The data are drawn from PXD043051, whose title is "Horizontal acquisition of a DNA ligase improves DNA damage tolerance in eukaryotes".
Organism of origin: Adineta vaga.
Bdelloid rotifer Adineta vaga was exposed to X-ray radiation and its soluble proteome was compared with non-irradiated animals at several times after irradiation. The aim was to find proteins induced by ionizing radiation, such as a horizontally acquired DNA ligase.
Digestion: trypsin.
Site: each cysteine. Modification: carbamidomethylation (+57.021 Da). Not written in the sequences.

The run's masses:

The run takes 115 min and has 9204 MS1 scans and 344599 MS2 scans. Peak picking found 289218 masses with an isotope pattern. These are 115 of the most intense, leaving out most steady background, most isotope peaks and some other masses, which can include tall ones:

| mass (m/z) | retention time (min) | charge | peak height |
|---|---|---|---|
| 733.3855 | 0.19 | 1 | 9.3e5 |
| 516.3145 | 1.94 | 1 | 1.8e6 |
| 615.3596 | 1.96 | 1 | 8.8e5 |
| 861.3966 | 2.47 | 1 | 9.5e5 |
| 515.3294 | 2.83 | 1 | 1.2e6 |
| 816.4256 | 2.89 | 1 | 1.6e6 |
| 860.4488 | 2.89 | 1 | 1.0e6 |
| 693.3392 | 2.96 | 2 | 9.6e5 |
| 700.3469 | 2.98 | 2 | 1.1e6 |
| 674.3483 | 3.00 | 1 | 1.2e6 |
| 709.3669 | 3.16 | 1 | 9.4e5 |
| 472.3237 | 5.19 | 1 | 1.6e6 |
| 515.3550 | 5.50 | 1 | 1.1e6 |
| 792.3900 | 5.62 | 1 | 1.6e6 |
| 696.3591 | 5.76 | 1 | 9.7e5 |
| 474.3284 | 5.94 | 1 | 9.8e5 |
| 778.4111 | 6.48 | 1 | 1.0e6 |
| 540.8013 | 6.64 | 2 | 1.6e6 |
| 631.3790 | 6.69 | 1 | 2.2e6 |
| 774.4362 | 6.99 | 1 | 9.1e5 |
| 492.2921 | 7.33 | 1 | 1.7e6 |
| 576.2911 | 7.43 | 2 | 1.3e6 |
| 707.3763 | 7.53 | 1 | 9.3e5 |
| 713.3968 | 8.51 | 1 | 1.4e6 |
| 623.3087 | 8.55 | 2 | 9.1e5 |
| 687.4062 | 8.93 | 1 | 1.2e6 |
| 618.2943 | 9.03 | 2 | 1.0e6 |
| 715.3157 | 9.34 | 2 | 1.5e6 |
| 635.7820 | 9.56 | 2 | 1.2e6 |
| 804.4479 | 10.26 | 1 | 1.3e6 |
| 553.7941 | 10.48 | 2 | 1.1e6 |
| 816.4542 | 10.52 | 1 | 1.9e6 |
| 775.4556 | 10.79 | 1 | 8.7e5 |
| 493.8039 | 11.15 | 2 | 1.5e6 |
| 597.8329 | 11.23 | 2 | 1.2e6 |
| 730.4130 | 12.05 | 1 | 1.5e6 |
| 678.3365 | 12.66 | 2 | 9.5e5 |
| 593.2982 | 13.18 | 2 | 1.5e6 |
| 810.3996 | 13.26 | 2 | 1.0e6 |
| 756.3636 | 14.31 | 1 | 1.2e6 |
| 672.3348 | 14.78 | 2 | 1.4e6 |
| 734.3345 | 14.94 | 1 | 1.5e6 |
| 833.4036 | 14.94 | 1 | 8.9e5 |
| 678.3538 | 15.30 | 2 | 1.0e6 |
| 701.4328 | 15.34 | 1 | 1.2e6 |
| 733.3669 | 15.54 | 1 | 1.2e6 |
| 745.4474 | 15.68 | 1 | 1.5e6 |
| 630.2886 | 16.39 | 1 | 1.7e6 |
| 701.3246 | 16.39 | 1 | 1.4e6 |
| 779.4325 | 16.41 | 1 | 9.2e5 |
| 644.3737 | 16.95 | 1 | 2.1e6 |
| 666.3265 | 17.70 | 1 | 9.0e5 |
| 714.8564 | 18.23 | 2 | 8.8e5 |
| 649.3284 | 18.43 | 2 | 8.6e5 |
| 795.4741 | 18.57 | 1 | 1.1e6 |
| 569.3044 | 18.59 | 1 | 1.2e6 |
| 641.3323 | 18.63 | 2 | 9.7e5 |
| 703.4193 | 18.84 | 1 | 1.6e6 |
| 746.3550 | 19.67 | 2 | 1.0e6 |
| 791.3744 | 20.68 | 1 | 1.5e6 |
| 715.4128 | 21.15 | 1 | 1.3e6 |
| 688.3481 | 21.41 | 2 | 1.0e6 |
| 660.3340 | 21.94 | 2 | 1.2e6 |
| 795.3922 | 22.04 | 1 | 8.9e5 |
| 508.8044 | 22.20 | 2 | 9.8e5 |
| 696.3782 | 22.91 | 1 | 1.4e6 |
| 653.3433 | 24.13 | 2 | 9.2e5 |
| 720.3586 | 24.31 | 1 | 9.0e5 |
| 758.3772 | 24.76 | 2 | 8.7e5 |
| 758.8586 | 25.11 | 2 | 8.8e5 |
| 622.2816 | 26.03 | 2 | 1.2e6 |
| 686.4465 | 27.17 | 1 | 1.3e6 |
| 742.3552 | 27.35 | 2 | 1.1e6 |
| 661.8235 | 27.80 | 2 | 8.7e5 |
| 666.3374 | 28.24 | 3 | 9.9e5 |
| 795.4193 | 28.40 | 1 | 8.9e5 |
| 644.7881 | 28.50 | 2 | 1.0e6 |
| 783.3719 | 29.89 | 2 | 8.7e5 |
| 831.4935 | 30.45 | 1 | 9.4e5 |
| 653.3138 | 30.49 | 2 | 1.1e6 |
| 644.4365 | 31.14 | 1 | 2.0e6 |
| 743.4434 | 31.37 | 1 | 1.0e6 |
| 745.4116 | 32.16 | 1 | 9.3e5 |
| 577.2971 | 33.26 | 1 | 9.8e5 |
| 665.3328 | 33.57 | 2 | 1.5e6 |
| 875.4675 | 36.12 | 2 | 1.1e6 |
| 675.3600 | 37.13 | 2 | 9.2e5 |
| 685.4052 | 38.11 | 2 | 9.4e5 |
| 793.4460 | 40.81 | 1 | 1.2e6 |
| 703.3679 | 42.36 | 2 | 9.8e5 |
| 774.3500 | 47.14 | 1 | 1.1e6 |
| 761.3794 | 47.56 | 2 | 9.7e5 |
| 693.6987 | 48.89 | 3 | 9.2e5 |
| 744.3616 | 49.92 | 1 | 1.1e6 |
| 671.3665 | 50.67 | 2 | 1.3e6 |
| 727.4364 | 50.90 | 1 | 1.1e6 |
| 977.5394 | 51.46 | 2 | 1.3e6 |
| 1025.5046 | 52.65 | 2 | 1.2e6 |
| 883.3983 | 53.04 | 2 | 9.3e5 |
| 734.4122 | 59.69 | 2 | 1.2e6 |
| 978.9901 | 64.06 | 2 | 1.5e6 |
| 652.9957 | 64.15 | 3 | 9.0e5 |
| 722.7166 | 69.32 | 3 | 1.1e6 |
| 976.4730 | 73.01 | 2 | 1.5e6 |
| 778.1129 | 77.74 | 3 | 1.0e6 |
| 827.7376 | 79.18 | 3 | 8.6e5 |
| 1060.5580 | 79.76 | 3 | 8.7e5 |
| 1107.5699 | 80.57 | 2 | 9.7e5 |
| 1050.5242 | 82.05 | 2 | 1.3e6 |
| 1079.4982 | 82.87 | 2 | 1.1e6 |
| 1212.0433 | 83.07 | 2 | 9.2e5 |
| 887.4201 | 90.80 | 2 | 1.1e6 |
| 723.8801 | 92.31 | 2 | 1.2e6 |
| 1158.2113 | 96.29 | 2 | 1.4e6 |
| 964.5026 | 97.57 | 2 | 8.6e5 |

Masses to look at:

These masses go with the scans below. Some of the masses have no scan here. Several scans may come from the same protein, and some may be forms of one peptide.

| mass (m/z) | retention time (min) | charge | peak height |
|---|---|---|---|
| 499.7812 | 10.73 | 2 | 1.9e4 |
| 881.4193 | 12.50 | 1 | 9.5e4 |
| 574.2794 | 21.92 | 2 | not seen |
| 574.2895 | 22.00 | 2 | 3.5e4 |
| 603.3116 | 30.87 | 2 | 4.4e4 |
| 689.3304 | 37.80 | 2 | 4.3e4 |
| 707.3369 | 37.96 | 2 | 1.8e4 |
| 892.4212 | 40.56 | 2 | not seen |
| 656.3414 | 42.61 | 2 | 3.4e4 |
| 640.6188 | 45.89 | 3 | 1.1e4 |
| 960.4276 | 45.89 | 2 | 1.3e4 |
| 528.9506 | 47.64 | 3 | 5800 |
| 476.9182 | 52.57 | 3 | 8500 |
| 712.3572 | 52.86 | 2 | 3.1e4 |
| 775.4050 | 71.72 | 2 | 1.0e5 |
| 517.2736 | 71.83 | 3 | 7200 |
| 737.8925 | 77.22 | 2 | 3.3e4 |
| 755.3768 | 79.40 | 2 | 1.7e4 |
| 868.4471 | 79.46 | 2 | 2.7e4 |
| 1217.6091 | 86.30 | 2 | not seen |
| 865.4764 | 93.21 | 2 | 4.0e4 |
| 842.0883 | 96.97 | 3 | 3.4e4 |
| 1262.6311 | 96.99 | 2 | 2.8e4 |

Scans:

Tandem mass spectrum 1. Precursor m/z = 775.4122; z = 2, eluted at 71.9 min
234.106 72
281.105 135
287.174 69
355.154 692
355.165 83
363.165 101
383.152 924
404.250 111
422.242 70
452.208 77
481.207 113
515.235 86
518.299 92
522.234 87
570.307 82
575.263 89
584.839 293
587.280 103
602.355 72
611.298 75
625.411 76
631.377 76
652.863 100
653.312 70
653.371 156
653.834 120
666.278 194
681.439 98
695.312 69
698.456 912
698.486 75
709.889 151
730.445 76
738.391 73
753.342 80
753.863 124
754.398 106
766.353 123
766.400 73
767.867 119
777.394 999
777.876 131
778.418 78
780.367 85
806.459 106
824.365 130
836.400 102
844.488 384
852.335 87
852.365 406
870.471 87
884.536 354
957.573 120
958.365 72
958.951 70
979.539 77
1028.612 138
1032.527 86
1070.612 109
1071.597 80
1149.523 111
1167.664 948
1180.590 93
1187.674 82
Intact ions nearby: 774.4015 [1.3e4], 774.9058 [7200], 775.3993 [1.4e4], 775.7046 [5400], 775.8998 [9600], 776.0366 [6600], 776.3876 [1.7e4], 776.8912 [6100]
Fragment annotation: 698.46 (y6), 884.54 (y7), 1070.61 (y8), 1167.66 (y9), 652.86 (y10++), 709.89 (y12++), 383.15 (b4), 666.28 (b6), 852.37 (b7), 1149.52 (b10), 575.26 (b10++), 681.44 (y6-NH3), 355.15 (a4), 824.37 (a7), 766.40 (p-H2O++), 653.37 (y10++ iso1)
Interpretation: MGGHPWWPSLIIR
Confidence: firm, 99%
Protein: PWWP domain-containing protein (XAT740_LOCUS25304, A0A814YS34, Adineta ricciae)

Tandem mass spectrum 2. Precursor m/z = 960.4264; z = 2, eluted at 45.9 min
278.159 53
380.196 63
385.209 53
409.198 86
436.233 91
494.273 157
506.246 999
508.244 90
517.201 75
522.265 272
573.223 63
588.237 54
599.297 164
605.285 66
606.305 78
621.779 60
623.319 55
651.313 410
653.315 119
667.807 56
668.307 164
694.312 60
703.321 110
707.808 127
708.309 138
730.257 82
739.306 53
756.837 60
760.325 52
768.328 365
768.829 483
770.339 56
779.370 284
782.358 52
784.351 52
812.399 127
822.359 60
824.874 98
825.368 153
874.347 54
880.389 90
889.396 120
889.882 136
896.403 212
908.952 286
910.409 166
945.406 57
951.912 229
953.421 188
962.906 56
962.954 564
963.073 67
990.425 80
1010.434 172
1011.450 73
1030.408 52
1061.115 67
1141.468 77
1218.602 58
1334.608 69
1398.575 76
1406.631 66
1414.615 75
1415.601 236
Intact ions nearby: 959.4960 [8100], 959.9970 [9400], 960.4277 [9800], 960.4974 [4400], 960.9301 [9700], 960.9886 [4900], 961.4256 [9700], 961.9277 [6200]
Fragment annotation: 278.16 (y2), 409.20 (y3), 506.25 (y4), 782.36 (y6), 896.40 (y7), 1010.43 (y8), 1141.47 (y9), 1398.58 (y11), 768.33 (y12++), 824.87 (y13++), 889.40 (y14++), 385.21 (b4), 522.27 (b5), 651.31 (b6), 779.37 (b7), 910.41 (b8), 1414.62 (b12), 707.81 (b12++), 880.39 (y14-H2O++), 494.27 (a5), 623.32 (a6), 951.91 (p-NH3++), 380.20 (int ELH), 708.31 (b12++ iso1), 768.83 (y12++ iso1), 825.37 (y13++ iso1)
Interpretation: AAELHEQMNNFEPMMK
Confidence: firm, 99%
Protein: Uncharacterized protein (EDS130_LOCUS27689, A0A814ENF5, Adineta ricciae)

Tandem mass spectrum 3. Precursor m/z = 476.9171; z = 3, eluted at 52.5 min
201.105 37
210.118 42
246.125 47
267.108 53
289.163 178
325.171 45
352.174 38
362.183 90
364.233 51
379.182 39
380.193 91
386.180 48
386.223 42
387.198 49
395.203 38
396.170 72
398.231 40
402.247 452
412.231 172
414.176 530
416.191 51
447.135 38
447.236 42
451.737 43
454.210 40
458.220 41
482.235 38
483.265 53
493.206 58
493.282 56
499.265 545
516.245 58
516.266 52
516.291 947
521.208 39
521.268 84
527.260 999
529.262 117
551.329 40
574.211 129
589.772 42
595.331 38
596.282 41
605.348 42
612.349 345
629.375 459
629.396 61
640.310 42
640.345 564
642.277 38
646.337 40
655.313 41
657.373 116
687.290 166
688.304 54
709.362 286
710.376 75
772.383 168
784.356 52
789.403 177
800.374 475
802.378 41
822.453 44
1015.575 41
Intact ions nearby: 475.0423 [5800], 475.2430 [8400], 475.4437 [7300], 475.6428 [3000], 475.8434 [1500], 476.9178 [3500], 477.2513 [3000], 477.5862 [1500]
Fragment annotation: 289.16 (y2), 402.25 (y3), 516.29 (y4), 629.38 (y5), 789.40 (y6), 395.20 (y6++), 1015.58 (y8), 414.18 (b3), 527.26 (b4), 640.35 (b5), 800.37 (b6), 499.27 (y4-NH3), 612.35 (y5-NH3), 772.38 (y6-NH3), 396.17 (b3-H2O), 386.18 (a3), 267.11 (int EH), 362.18 (int EHI-H2O), 364.23 (int HIL), 380.19 (int EHI)
Interpretation: FEHILCLNLNR
Confidence: firm, 99%
Protein: PWWP domain-containing protein (XAT740_LOCUS25304, A0A814YS34, Adineta ricciae)

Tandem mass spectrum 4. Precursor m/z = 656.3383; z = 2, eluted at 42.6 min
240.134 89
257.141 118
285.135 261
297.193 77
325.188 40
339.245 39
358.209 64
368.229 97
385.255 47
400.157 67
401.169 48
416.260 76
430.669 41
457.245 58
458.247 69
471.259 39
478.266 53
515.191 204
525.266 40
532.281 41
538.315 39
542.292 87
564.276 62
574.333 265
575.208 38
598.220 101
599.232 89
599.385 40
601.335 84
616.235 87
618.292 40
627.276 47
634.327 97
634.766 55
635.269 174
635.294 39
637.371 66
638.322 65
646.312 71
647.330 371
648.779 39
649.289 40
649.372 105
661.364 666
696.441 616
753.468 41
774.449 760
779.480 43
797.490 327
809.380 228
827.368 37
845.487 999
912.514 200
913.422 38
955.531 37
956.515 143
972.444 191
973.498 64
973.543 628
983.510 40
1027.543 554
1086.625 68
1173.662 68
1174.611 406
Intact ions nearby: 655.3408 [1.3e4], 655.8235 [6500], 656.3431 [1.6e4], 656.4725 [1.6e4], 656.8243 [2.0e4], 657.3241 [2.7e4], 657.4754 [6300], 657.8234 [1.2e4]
Fragment annotation: 385.26 (y3), 599.39 (y5), 696.44 (y6), 797.49 (y7), 912.51 (y8), 1027.54 (y9), 1174.61 (y10), 285.14 (b2), 400.16 (b3), 515.19 (b4), 616.24 (b5), 368.23 (y3-NH3), 779.48 (y7-H2O), 598.22 (b5-H2O), 257.14 (a2), 647.33 (p-H2O++)
Interpretation: HFDDTPLTPLR
Confidence: firm, 99%
Protein: Uncharacterized protein (EDS130_LOCUS27689, A0A814ENF5, Adineta ricciae)

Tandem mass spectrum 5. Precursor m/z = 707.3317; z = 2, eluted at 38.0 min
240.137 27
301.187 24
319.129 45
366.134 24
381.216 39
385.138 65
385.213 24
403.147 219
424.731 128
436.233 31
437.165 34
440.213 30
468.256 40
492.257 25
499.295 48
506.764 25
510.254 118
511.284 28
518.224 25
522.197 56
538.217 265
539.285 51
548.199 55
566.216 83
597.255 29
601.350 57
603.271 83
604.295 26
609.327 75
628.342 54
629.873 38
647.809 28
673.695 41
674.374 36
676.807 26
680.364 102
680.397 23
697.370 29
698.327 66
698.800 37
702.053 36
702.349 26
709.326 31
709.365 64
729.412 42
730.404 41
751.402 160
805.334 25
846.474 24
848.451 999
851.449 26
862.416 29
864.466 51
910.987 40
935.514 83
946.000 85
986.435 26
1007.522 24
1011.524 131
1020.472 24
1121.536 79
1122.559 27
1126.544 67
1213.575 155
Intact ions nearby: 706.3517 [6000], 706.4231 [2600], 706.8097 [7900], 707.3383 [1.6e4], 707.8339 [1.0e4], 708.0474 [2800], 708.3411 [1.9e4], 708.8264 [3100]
Fragment annotation: 381.22 (y3), 510.25 (y4), 609.33 (y5), 680.36 (y6), 751.40 (y7), 848.45 (y8), 424.73 (y8++), 1011.52 (y9), 1126.54 (y10), 1213.58 (y11), 403.15 (b4), 566.22 (b5), 805.33 (b8), 385.14 (b4-H2O), 548.20 (b5-H2O), 538.22 (a5), 698.33 (p-H2O++), 240.14 (int PAA), 539.29 (int PAAVEA)
Interpretation: AESDYPAAVEAYK
Confidence: firm, 99%
Protein: Uncharacterized protein (EDS130_LOCUS27689, A0A814ENF5, Adineta ricciae)

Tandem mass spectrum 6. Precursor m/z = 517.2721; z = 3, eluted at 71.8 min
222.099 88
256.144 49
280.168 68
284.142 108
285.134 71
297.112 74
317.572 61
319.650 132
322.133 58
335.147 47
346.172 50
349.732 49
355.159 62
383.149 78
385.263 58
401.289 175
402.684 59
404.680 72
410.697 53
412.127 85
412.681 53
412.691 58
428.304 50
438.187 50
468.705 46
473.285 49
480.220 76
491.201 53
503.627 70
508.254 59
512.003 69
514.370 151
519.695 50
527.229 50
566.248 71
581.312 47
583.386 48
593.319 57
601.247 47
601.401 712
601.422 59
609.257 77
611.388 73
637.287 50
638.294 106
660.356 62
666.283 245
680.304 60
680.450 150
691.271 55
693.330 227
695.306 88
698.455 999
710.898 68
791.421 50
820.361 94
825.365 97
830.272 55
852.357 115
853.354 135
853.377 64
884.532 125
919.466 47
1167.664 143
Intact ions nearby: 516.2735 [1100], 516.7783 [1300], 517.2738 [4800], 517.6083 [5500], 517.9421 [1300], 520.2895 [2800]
Same neutral mass as scan 1, in a different charge state and at about the same time. Recurring here: that scan's b4, b6, b7, y6, y7 and y9.
Fragment annotation: 401.29 (y3), 514.37 (y4), 601.40 (y5), 698.46 (y6), 349.73 (y6++), 884.53 (y7), 1167.66 (y9), 383.15 (b4), 666.28 (b6), 852.36 (b7), 583.39 (y5-H2O), 680.45 (y6-H2O)
Interpretation: MGGHPWWPSLIIR
Confidence: firm, 99%
Protein: PWWP domain-containing protein (XAT740_LOCUS25304, A0A814YS34, Adineta ricciae)

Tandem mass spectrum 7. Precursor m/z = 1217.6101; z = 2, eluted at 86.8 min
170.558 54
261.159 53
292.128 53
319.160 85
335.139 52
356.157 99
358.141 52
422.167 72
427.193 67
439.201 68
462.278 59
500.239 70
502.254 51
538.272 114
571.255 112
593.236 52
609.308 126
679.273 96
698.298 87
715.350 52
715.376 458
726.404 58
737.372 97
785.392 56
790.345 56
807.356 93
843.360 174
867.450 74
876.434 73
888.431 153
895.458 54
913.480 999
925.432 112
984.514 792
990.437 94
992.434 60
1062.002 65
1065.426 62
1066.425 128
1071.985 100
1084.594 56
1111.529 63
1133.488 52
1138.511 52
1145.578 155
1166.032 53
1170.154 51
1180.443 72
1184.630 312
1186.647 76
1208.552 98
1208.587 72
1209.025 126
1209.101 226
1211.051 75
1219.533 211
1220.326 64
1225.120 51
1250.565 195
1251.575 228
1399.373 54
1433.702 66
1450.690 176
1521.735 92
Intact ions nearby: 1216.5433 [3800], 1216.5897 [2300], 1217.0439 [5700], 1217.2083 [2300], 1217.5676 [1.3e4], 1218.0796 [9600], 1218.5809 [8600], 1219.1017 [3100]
Fragment annotation: 319.16 (y3), 715.38 (y6), 913.48 (y8), 984.51 (y9), 1184.63 (y11), 1145.58 (y21++), 356.16 (b4), 843.36 (b9), 990.44 (b10), 1450.69 (b14), 1521.74 (b15), 895.46 (y8-H2O), 1208.59 (p-H2O++), 1209.10 (p-NH3++), 261.16 (int FI), 427.19 (int PNTN)
Interpretation: SGPNTNGSQFFITVAPTPWLDGK
Confidence: good, 90%
Protein: Peptidyl-prolyl cis-trans isomerase (BJG266_LOCUS33968, A0A818IQE4, Adineta steineri)

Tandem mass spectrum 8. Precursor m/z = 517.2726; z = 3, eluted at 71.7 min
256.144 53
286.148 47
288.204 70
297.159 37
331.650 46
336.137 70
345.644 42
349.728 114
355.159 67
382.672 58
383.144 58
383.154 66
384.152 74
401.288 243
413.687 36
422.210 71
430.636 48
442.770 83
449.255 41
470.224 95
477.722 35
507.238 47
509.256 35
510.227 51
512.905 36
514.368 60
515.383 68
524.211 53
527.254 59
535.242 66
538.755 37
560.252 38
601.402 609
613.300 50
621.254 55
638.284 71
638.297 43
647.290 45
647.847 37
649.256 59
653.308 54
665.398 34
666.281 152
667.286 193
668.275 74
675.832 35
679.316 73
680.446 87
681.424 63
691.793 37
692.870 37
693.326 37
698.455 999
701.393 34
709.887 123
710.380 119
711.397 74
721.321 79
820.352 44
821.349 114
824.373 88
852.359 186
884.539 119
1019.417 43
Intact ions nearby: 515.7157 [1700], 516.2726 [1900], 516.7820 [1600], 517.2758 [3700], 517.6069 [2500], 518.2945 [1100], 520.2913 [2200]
Same precursor as scan 6 and at about the same time. The peaks in common include that scan's b6, b7, y3, y4, y5, y6, y6++ and y7.
Fragment annotation: 288.20 (y2), 401.29 (y3), 514.37 (y4), 601.40 (y5), 698.46 (y6), 349.73 (y6++), 884.54 (y7), 442.77 (y7++), 709.89 (y12++), 383.15 (b4), 666.28 (b6), 852.36 (b7), 680.45 (y6-H2O), 681.42 (y6-NH3), 638.28 (a6)
Interpretation: MGGHPWWPSLIIR
Confidence: firm, 99%
Protein: PWWP domain-containing protein (XAT740_LOCUS25304, A0A814YS34, Adineta ricciae)

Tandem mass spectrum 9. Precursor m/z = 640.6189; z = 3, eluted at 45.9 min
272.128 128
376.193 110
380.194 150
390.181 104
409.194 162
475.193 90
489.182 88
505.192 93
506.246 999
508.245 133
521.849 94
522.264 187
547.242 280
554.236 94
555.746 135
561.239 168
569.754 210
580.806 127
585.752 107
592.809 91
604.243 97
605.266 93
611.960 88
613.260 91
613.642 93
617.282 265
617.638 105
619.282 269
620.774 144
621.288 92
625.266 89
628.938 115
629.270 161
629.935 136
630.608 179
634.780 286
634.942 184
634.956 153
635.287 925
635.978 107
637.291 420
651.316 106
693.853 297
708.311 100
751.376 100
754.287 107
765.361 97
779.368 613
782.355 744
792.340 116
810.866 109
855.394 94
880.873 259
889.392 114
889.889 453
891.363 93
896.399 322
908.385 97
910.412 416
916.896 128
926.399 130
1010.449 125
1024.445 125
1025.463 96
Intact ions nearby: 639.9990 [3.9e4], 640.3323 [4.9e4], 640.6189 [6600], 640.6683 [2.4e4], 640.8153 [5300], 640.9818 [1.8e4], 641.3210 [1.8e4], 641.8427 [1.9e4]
The same neutral mass as scan 2, at another charge and at about the same time. Shared peaks include scan 2's b7, b8, y3, y4, y6, y7, y8 and y14++.
Fragment annotation: 409.19 (y3), 506.25 (y4), 635.29 (y5), 782.36 (y6), 896.40 (y7), 1010.45 (y8), 889.39 (y14++), 272.13 (b3), 522.26 (b5), 651.32 (b6), 779.37 (b7), 390.18 (b7++), 910.41 (b8), 1024.45 (b9), 569.75 (b10++), 617.28 (y5-H2O), 880.87 (y14-NH3++), 561.24 (b10-NH3++), 634.78 (b11-NH3++), 751.38 (a7), 634.94 (p-NH3+++), 380.19 (int ELH), 489.18 (int EPMM)
Interpretation: AAELHEQMNNFEPMMK
Confidence: firm, 99%
Protein: Uncharacterized protein (EDS130_LOCUS27689, A0A814ENF5, Adineta ricciae)

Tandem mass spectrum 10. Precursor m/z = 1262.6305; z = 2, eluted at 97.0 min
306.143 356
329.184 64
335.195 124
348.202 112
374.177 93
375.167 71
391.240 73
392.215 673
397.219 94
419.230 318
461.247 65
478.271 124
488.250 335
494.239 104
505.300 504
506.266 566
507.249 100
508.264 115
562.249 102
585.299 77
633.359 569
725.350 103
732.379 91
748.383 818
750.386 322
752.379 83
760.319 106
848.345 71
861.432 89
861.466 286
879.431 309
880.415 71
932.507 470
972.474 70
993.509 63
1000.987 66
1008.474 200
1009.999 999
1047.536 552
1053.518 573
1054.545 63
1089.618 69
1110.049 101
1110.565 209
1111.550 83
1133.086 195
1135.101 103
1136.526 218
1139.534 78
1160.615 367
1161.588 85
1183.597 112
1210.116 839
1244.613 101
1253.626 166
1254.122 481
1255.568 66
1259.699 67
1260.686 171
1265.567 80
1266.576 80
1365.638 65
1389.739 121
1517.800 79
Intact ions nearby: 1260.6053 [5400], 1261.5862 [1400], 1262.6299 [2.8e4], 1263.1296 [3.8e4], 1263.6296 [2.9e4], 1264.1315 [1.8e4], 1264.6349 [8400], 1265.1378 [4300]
Fragment annotation: 335.20 (y3), 392.22 (y4), 505.30 (y5), 633.36 (y6), 748.38 (y7), 861.47 (y8), 932.51 (y9), 1047.54 (y10), 1160.62 (y11), 1259.70 (y12), 1010.00 (y18++), 1053.52 (y19++), 1110.05 (y20++), 1183.60 (y21++), 306.14 (b3), 419.23 (b4), 506.27 (b5), 750.39 (b7), 879.43 (b8), 1008.47 (b9), 1136.53 (b10), 1265.57 (b11), 1000.99 (y18-H2O++), 488.25 (b5-H2O), 585.30 (b6-H2O), 732.38 (b7-H2O), 1253.63 (p-H2O++), 1254.12 (p-NH3++), 760.32 (int PFEEQE), 1266.58 (b11 iso1)
Interpretation: TGFLSPFEEQEVLDALDQLGSTK
Confidence: firm, 99%
Protein: PWWP domain-containing protein (XAT740_LOCUS25304, A0A814YS34, Adineta ricciae)

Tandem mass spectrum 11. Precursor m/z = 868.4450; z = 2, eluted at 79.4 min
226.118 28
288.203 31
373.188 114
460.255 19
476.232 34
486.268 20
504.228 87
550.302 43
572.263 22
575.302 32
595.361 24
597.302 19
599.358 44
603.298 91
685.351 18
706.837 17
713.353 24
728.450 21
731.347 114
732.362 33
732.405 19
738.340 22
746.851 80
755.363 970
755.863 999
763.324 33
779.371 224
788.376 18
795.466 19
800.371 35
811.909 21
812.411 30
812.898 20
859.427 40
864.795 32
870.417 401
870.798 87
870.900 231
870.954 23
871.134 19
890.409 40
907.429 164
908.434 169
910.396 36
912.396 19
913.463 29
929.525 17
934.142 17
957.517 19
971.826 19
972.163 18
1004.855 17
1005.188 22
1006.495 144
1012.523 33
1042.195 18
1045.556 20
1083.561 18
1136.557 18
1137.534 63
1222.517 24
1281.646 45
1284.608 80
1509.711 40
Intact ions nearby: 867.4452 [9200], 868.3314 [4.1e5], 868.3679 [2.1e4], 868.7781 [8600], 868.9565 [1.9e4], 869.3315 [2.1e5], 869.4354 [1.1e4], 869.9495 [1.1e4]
Fragment annotation: 288.20 (y2), 550.30 (y4), 779.37 (y7), 907.43 (y8), 1006.50 (y9), 1137.53 (y10), 1284.61 (y11), 706.84 (y12++), 1509.71 (y13), 755.36 (y13++), 811.91 (y14++), 599.36 (b5), 957.52 (b8), 890.41 (y8-NH3), 746.85 (y13-NH3++), 929.53 (a8), 373.19 (int PQF), 504.23 (int PQFM), 603.30 (int PQFMV), 755.86 (y13++ iso1), 812.41 (y14++ iso1), 908.43 (y8 iso1)
Interpretation: IIPQFMVQGGDFDLR
Confidence: firm, 99%
Protein: Peptidyl-prolyl cis-trans isomerase (BJG266_LOCUS33968, A0A818IQE4, Adineta steineri)

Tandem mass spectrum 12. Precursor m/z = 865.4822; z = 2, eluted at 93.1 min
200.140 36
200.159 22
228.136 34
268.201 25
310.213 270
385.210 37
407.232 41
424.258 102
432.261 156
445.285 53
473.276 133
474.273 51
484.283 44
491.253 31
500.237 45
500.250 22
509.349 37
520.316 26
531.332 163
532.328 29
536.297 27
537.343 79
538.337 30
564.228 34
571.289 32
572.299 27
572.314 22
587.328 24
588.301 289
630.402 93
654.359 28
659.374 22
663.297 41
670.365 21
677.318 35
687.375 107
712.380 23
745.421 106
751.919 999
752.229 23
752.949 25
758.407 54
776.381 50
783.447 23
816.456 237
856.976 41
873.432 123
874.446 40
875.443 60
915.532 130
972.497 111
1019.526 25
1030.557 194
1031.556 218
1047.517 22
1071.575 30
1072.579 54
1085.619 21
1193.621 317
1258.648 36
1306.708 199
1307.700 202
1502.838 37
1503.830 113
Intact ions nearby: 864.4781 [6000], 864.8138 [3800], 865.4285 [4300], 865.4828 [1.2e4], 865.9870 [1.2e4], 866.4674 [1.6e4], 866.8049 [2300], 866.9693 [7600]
Fragment annotation: 432.26 (y3), 531.33 (y4), 630.40 (y5), 745.42 (y6), 816.46 (y7), 915.53 (y8), 1030.56 (y9), 1193.62 (y10), 1306.71 (y11), 1502.84 (y13), 751.92 (y13++), 228.14 (b2), 424.26 (b4), 537.34 (b5), 588.30 (y10-H2O++), 407.23 (b4-NH3), 520.32 (b5-NH3), 200.14 (a2), 509.35 (a5), 856.98 (p-NH3++), 310.21 (int IPV), 385.21 (int VADV), 473.28 (int PVLY), 491.25 (int VLYD), 500.25 (int DVVW), 687.38 (int PVLYDV), 1031.56 (y9 iso1), 1307.70 (y11 iso1)
Interpretation: NIPVLYDVADVVWVK
Confidence: firm, 99%
Protein: PWWP domain-containing protein (XAT740_LOCUS25304, A0A814YS34, Adineta ricciae)

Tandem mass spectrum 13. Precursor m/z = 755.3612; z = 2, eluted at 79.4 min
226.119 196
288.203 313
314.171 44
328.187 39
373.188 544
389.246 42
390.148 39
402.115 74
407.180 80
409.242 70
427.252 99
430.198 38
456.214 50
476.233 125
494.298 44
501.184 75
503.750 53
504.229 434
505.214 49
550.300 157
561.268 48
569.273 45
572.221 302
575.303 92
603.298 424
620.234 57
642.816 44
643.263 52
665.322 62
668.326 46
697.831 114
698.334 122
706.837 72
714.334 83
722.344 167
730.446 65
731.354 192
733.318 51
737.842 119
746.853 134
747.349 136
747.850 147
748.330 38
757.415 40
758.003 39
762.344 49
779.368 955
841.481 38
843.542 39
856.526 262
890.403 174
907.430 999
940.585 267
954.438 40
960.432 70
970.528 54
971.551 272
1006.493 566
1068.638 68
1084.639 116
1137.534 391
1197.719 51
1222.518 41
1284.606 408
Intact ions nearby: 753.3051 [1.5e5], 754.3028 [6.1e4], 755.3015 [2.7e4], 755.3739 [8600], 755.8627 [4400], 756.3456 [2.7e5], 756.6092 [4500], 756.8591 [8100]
Relative to scan 11, the neutral mass is about 226.17 Da lighter. Shared peaks include scan 11's y2, y4, y7, y8, y9, y10, y11 and y12++. Moved by the same mass: that scan's b5 to 373.19 (b3 here), b8 to 731.35 (b6 here).
Fragment annotation: 288.20 (y2), 550.30 (y4), 665.32 (y5), 722.34 (y6), 779.37 (y7), 907.43 (y8), 1006.49 (y9), 503.75 (y9++), 1137.53 (y10), 569.27 (y10++), 1284.61 (y11), 642.82 (y11++), 706.84 (y12++), 226.12 (b2), 373.19 (b3), 504.23 (b4), 603.30 (b5), 731.35 (b6), 960.43 (b9), 1222.52 (b11), 762.34 (y7-NH3), 890.40 (y8-NH3), 697.83 (y12-H2O++), 714.33 (b6-NH3), 476.23 (a4), 575.30 (a5), 746.85 (p-NH3++), 698.33 (y12-H2O++ iso1), 747.35 (p-NH3++ iso1), 747.85 (p-NH3++ iso2)
Interpretation: PQFMVQGGDFDLR
Confidence: firm, 99%
Protein: Peptidyl-prolyl cis-trans isomerase (BJG266_LOCUS33968, A0A818IQE4, Adineta steineri)

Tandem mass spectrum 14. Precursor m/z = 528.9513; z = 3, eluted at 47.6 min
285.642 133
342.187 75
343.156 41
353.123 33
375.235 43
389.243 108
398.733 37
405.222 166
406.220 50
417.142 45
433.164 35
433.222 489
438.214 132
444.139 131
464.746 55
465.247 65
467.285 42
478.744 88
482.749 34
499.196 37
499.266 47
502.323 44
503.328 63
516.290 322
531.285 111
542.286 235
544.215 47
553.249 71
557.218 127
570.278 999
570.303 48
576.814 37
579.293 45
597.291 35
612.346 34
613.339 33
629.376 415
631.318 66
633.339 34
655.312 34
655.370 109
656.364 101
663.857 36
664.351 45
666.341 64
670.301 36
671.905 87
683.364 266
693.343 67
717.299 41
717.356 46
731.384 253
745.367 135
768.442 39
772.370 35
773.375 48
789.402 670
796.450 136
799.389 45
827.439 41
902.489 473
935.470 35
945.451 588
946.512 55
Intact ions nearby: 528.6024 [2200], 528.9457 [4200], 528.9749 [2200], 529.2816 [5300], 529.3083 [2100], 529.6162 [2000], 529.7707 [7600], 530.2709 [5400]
Compared with scan 3, the neutral mass is about 156.10 Da heavier. Shared peaks include that scan's y4, y5 and y6. Moved by the same mass: scan 3's b3 to 570.28 (b4 here), b4 to 683.36 (b5 here), b5 to 796.45 (b6 here).
Fragment annotation: 516.29 (y4), 629.38 (y5), 789.40 (y6), 902.49 (y7), 576.81 (y9++), 433.22 (b3), 570.28 (b4), 285.64 (b4++), 683.36 (b5), 342.19 (b5++), 796.45 (b6), 398.73 (b6++), 478.74 (b7++), 499.27 (y4-NH3), 612.35 (y5-NH3), 772.37 (y6-NH3), 553.25 (b4-NH3), 666.34 (b5-NH3), 405.22 (a3), 542.29 (a4), 655.37 (a5)
Interpretation: RFEHILCLNLNR
Confidence: firm, 99%
Protein: PWWP domain-containing protein (XAT740_LOCUS25304, A0A814YS34, Adineta ricciae)

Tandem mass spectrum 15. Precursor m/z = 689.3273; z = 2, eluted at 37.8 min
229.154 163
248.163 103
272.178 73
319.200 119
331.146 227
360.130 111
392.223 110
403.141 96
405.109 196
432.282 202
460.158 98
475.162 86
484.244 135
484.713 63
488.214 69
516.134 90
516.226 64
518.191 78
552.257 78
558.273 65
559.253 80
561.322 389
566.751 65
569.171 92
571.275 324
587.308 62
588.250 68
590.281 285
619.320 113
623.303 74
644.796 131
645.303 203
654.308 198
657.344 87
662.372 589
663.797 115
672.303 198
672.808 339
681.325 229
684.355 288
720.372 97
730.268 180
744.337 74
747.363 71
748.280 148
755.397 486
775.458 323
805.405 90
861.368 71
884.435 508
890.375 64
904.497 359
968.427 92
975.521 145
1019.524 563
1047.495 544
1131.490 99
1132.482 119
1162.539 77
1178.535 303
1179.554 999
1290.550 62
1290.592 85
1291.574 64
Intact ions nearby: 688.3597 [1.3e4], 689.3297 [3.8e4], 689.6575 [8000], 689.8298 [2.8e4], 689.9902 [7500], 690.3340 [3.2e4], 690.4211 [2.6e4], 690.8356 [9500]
Fragment annotation: 484.24 (y4), 571.28 (y5), 684.36 (y6), 755.40 (y7), 884.44 (y8), 1047.50 (y9), 1178.54 (y10), 331.15 (b3), 644.80 (y11-H2O++), 645.30 (y11-H2O++ iso1)
Interpretation: AQMYEAISSSYK
Confidence: firm, 99%
Protein: Uncharacterized protein (EDS130_LOCUS27689, A0A814ENF5, Adineta ricciae)

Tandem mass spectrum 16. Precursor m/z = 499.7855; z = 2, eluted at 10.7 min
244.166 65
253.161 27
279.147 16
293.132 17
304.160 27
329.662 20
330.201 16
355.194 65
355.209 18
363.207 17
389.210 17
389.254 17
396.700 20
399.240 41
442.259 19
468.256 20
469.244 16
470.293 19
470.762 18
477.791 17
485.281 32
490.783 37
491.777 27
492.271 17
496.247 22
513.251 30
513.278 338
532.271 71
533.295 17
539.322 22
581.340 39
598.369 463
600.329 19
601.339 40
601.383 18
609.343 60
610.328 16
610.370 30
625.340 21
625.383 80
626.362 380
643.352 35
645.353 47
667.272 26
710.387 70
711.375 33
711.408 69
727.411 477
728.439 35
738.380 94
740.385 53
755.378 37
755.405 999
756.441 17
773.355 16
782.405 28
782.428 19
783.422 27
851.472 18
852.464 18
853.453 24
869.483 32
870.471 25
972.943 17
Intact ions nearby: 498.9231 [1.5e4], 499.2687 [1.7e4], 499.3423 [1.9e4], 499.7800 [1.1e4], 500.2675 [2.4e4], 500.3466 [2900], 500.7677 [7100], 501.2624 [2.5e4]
Fragment annotation: 244.17 (y2), 600.33 (y5), 399.24 (b3), 513.28 (b4), 626.36 (b5), 755.41 (b6), 852.46 (b7), 355.19 (y3-H2O), 711.38 (y6-H2O), 496.25 (b4-NH3), 609.34 (b5-NH3), 738.38 (b6-NH3), 485.28 (a4), 598.37 (a5), 727.41 (a6), 490.78 (p-H2O++)
Interpretation: RLENIEPK
Confidence: good, 95%
Protein: PWWP domain-containing protein (XAT740_LOCUS25304, A0A814YS34, Adineta ricciae)

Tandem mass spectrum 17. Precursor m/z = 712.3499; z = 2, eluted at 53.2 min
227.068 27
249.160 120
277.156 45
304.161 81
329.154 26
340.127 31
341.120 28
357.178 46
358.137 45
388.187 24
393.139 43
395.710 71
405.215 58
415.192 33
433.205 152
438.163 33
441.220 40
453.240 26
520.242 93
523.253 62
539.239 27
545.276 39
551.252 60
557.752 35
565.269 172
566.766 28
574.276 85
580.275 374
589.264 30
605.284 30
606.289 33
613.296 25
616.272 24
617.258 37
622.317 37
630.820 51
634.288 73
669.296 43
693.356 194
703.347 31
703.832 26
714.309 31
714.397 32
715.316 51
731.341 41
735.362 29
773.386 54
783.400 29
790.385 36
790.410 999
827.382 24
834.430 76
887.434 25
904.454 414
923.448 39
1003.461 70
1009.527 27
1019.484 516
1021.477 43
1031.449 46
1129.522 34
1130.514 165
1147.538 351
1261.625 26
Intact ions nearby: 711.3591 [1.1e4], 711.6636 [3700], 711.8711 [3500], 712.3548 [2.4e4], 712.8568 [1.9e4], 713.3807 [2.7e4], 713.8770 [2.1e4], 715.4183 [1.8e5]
Fragment annotation: 304.16 (y2), 433.21 (y3), 580.28 (y4), 693.36 (y5), 790.41 (y6), 395.71 (y6++), 904.45 (y7), 1019.48 (y8), 1147.54 (y9), 574.28 (y9++), 630.82 (y10++), 277.16 (b2), 405.22 (b3), 520.24 (b4), 634.29 (b5), 731.34 (b6), 415.19 (y3-H2O), 773.39 (y6-NH3), 887.43 (y7-NH3), 1129.52 (y9-H2O), 1130.51 (y9-NH3), 565.27 (y9-H2O++), 388.19 (b3-NH3), 616.27 (b5-H2O), 617.26 (b5-NH3), 714.31 (b6-NH3), 827.38 (b7-NH3), 249.16 (a2), 606.29 (a5), 703.35 (p-H2O++), 703.83 (p-NH3++), 357.18 (int LQD), 358.14 (int QDN)
Interpretation: YLQDNPLFEER
Confidence: firm, 99%
Protein: Uncharacterized protein (EDS130_LOCUS27689, A0A814ENF5, Adineta ricciae)

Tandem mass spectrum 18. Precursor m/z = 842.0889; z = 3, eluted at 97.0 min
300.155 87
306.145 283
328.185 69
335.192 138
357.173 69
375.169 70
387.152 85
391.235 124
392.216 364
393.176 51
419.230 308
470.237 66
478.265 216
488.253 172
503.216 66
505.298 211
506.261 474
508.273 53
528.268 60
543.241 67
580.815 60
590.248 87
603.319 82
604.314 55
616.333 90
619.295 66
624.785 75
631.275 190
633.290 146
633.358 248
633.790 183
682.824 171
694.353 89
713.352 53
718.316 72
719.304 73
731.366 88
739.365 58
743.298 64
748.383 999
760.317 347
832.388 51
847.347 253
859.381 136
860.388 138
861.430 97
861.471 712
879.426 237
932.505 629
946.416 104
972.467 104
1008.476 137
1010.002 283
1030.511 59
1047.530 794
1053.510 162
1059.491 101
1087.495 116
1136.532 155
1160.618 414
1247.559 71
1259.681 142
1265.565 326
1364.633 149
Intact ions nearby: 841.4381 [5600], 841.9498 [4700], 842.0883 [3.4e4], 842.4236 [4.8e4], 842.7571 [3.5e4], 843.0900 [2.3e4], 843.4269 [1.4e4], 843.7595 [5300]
Same neutral mass as scan 10, in a different charge state and at about the same time. Recurring here: that scan's y7, y8, y9, y10, y11, y12, y18++ and y19++.
Fragment annotation: 335.19 (y3), 392.22 (y4), 505.30 (y5), 633.36 (y6), 748.38 (y7), 861.47 (y8), 932.51 (y9), 1047.53 (y10), 1160.62 (y11), 580.82 (y11++), 1259.68 (y12), 1010.00 (y18++), 1053.51 (y19++), 306.15 (b3), 419.23 (b4), 506.26 (b5), 603.32 (b6), 879.43 (b8), 1008.48 (b9), 1136.53 (b10), 1265.57 (b11), 1364.63 (b12), 616.33 (y6-NH3), 731.37 (y7-NH3), 1030.51 (y10-NH3), 488.25 (b5-H2O), 1247.56 (b11-H2O), 391.24 (a4), 478.27 (a5), 300.16 (int LDA), 328.19 (int VLD), 387.15 (int EEQ), 503.22 (int PFEE), 631.28 (int PFEEQ), 760.32 (int PFEEQE)
Interpretation: TGFLSPFEEQEVLDALDQLGSTK
Confidence: firm, 99%
Protein: PWWP domain-containing protein (XAT740_LOCUS25304, A0A814YS34, Adineta ricciae)

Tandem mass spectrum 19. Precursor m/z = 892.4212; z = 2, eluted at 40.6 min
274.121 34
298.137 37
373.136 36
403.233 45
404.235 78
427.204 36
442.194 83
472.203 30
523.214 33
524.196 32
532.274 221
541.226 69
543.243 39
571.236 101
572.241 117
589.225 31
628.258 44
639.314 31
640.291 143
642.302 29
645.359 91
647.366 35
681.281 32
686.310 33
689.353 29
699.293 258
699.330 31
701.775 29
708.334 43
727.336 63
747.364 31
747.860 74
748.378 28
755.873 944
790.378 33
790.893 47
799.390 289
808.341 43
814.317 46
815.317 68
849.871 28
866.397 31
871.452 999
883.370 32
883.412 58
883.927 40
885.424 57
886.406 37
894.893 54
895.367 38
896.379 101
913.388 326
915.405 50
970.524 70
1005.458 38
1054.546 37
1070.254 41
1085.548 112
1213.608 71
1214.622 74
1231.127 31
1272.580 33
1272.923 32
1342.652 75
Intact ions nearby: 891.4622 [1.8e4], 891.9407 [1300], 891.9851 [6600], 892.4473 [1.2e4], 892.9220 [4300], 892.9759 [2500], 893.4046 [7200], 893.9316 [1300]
Fragment annotation: 403.23 (y3), 532.27 (y4), 645.36 (y5), 871.45 (y7), 970.52 (y8), 1085.55 (y9), 1213.61 (y10), 1342.65 (y11), 755.87 (y13++), 799.39 (y14++), 442.19 (b5), 571.24 (b6), 699.29 (b7), 814.32 (b8), 913.39 (b9), 747.36 (y13-NH3++), 790.38 (y14-H2O++), 681.28 (b7-H2O), 543.24 (a6), 883.41 (p-H2O++), 298.14 (int PAE), 373.14 (int EQD), 472.20 (int EQDV), 541.23 (int PAEQD), 640.29 (int PAEQDV)
Interpretation: DASPAEQDVPEIEQQK
Confidence: firm, 99%
Protein: RanBP2-type domain-containing protein (XAT740_LOCUS19429, A0A814QN81, Adineta ricciae)

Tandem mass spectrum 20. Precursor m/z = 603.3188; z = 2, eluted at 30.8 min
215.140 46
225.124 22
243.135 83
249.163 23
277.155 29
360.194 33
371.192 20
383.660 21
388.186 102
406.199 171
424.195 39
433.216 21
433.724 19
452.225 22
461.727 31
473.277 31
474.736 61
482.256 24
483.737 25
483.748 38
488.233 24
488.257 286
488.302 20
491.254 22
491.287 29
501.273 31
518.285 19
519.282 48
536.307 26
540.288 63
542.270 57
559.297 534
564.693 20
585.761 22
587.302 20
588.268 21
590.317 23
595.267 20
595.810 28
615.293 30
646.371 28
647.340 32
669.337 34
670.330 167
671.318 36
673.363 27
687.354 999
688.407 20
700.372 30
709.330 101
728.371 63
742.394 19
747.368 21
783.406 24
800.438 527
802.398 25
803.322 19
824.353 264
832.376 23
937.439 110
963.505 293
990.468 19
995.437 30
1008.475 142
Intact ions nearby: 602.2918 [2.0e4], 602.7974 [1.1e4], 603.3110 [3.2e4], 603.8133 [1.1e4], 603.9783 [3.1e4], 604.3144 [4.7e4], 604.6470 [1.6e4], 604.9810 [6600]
Fragment annotation: 488.26 (y5), 559.30 (y6), 687.35 (y7), 800.44 (y8), 963.51 (y9), 482.26 (y9++), 243.14 (b2), 406.20 (b3), 519.28 (b4), 647.34 (b5), 542.27 (y6-NH3), 670.33 (y7-NH3), 783.41 (y8-NH3), 225.12 (b2-H2O), 388.19 (b3-H2O), 501.27 (b4-H2O), 700.37 (b6-H2O), 215.14 (a2), 491.29 (a4), 249.16 (int LY-CO), 277.16 (int LY)
Interpretation: ELYIQAGNAAR
Confidence: firm, 99%
Protein: Uncharacterized protein (EDS130_LOCUS27689, A0A814ENF5, Adineta ricciae)

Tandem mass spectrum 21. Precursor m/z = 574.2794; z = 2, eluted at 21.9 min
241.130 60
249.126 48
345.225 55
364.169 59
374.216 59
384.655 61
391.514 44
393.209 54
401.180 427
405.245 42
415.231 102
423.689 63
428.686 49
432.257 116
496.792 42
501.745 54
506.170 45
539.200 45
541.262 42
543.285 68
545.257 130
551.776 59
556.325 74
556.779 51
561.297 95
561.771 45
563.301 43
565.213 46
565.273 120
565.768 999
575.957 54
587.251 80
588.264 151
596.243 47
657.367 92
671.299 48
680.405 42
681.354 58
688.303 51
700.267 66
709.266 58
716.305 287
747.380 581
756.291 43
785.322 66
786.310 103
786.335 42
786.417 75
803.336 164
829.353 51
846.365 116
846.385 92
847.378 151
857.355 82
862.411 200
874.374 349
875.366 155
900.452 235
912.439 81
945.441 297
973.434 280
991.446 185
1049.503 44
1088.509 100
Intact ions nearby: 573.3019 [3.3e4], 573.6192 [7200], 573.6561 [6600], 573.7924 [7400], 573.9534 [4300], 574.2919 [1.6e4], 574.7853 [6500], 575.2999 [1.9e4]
Fragment annotation: 345.23 (y3), 432.26 (y4), 561.30 (y5), 747.38 (y6), 862.41 (y7), 991.45 (y8), 401.18 (b3), 587.25 (b4), 716.31 (b5), 803.34 (b6), 874.37 (b7), 973.43 (b8), 415.23 (y4-NH3), 543.29 (y5-H2O), 785.32 (b6-H2O), 786.31 (b6-NH3), 857.36 (b7-NH3), 428.69 (b7-H2O++), 688.30 (a5), 945.44 (a8), 565.27 (p-H2O++), 565.77 (p-NH3++)
Interpretation: REDWESAVR
Confidence: firm, 99%
Protein: PWWP domain-containing protein (XAT740_LOCUS25304, A0A814YS34, Adineta ricciae)

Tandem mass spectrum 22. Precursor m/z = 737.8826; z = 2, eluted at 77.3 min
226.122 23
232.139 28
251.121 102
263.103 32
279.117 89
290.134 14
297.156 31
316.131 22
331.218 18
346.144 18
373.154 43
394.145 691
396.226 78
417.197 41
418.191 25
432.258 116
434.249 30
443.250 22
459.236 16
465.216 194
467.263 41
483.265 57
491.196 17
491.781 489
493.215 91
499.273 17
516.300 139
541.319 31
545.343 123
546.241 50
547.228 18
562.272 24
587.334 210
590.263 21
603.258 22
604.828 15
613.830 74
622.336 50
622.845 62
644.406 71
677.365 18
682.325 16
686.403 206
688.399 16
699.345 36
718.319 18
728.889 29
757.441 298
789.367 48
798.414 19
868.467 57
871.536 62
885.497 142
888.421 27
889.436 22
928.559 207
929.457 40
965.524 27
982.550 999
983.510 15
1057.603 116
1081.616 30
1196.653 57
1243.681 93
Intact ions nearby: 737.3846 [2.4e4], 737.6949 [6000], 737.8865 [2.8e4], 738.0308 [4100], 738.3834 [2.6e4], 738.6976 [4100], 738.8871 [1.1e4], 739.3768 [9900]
Fragment annotation: 516.30 (y4), 587.33 (y5), 686.40 (y6), 757.44 (y7), 885.50 (y8), 443.25 (y8++), 982.55 (y9), 491.78 (y9++), 1081.62 (y10), 541.32 (y10++), 1196.65 (y11), 279.12 (b2), 394.15 (b3), 493.22 (b4), 590.26 (b5), 718.32 (b6), 789.37 (b7), 888.42 (b8), 499.27 (y4-NH3), 868.47 (y8-NH3), 965.52 (y9-NH3), 483.27 (y9-NH3++), 251.12 (a2), 465.22 (a4), 562.27 (a5), 728.89 (p-H2O++), 263.10 (int FD), 297.16 (int PQA), 396.23 (int VPQA), 467.26 (int PQAVA)
Interpretation: MFDVPQAVAPLMR
Confidence: firm, 99%
Protein: Uncharacterized protein (EDS130_LOCUS27689, A0A814ENF5, Adineta ricciae)

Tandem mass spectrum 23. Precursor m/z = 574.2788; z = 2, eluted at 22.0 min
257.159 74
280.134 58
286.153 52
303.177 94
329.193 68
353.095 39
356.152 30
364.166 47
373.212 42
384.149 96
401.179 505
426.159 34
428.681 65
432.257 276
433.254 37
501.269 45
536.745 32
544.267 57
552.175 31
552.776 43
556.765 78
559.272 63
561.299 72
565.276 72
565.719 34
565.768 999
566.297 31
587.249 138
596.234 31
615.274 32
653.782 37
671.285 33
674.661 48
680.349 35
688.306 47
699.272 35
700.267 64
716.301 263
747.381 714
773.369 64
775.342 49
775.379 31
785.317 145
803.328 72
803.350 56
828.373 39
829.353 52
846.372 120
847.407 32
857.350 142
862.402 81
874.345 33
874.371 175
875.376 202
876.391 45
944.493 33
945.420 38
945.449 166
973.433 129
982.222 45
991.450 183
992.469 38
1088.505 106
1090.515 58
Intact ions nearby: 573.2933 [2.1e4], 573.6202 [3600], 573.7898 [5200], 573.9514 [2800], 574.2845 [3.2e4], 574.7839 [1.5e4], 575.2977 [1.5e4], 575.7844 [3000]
Same precursor as scan 21 and at about the same time. Recurring here: that scan's b6, b7, b8, y4, y5, y6, y7 and y8.
Fragment annotation: 432.26 (y4), 561.30 (y5), 747.38 (y6), 862.40 (y7), 991.45 (y8), 286.15 (b2), 401.18 (b3), 587.25 (b4), 716.30 (b5), 803.33 (b6), 874.37 (b7), 973.43 (b8), 257.16 (y2-NH3), 544.27 (y5-NH3), 384.15 (b3-NH3), 699.27 (b5-NH3), 785.32 (b6-H2O), 857.35 (b7-NH3), 428.68 (b7-H2O++), 688.31 (a5), 775.34 (a6), 846.37 (a7), 945.45 (a8), 565.28 (p-H2O++), 565.77 (p-NH3++)
Interpretation: REDWESAVR
Confidence: firm, 99%
Protein: PWWP domain-containing protein (XAT740_LOCUS25304, A0A814YS34, Adineta ricciae)

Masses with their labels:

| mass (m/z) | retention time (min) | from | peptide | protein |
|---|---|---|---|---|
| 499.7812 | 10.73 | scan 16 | RLENIEPK | PWWP domain-containing protein (A0A814YS34) |
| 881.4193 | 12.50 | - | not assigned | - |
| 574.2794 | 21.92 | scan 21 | REDWESAVR | PWWP domain-containing protein (A0A814YS34) |
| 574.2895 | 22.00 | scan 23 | REDWESAVR | PWWP domain-containing protein (A0A814YS34) |
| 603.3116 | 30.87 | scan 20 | ELYIQAGNAAR | Uncharacterized protein (A0A814ENF5) |
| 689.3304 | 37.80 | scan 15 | AQMYEAISSSYK | Uncharacterized protein (A0A814ENF5) |
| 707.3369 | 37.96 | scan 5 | AESDYPAAVEAYK | Uncharacterized protein (A0A814ENF5) |
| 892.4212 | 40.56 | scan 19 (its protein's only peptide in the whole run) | DASPAEQDVPEIEQQK | RanBP2-type domain-containing protein (A0A814QN81) (rests on one peptide) |
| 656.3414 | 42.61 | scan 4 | HFDDTPLTPLR | Uncharacterized protein (A0A814ENF5) |
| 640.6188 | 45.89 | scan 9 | AAELHEQMNNFEPMMK | Uncharacterized protein (A0A814ENF5) |
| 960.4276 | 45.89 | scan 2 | AAELHEQMNNFEPMMK | Uncharacterized protein (A0A814ENF5) |
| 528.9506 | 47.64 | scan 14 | RFEHILCLNLNR | PWWP domain-containing protein (A0A814YS34) |
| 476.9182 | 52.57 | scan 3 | FEHILCLNLNR | PWWP domain-containing protein (A0A814YS34) |
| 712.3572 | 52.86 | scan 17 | YLQDNPLFEER | Uncharacterized protein (A0A814ENF5) |
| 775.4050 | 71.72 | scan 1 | MGGHPWWPSLIIR | PWWP domain-containing protein (A0A814YS34) |
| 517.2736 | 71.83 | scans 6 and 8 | MGGHPWWPSLIIR | PWWP domain-containing protein (A0A814YS34) |
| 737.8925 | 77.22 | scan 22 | MFDVPQAVAPLMR | Uncharacterized protein (A0A814ENF5) |
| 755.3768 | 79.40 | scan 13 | PQFMVQGGDFDLR | Peptidyl-prolyl cis-trans isomerase (A0A818IQE4) |
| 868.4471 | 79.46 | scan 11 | IIPQFMVQGGDFDLR | Peptidyl-prolyl cis-trans isomerase (A0A818IQE4) |
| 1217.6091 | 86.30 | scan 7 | SGPNTNGSQFFITVAPTPWLDGK | Peptidyl-prolyl cis-trans isomerase (A0A818IQE4) |
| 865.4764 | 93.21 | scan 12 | NIPVLYDVADVVWVK | PWWP domain-containing protein (A0A814YS34) |
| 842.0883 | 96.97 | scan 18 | TGFLSPFEEQEVLDALDQLGSTK | PWWP domain-containing protein (A0A814YS34) |
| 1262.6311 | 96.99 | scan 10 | TGFLSPFEEQEVLDALDQLGSTK | PWWP domain-containing protein (A0A814YS34) |

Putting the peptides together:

- Scans 1, 3, 6, 8, 10, 12, 14, 16, 18, 21 and 23: 7 peptides of PWWP domain-containing protein (XAT740_LOCUS25304, A0A814YS34, Adineta ricciae). These scans cover residues 130-157, 240-248, 261-268, 484-506 and 518-529 of its 641 residues.
- Scans 2, 4, 5, 9, 15, 17, 20 and 22: 7 peptides of Uncharacterized protein (EDS130_LOCUS27689, A0A814ENF5, Adineta ricciae). These scans cover residues 43-66, 79-103, 124-139, 224-234 and 259-269 of its 292 residues.
- Scans 7, 11 and 13: 3 peptides of Peptidyl-prolyl cis-trans isomerase (BJG266_LOCUS33968, A0A818IQE4, Adineta steineri). These scans cover residues 56-70 and 103-125 of its 164 residues.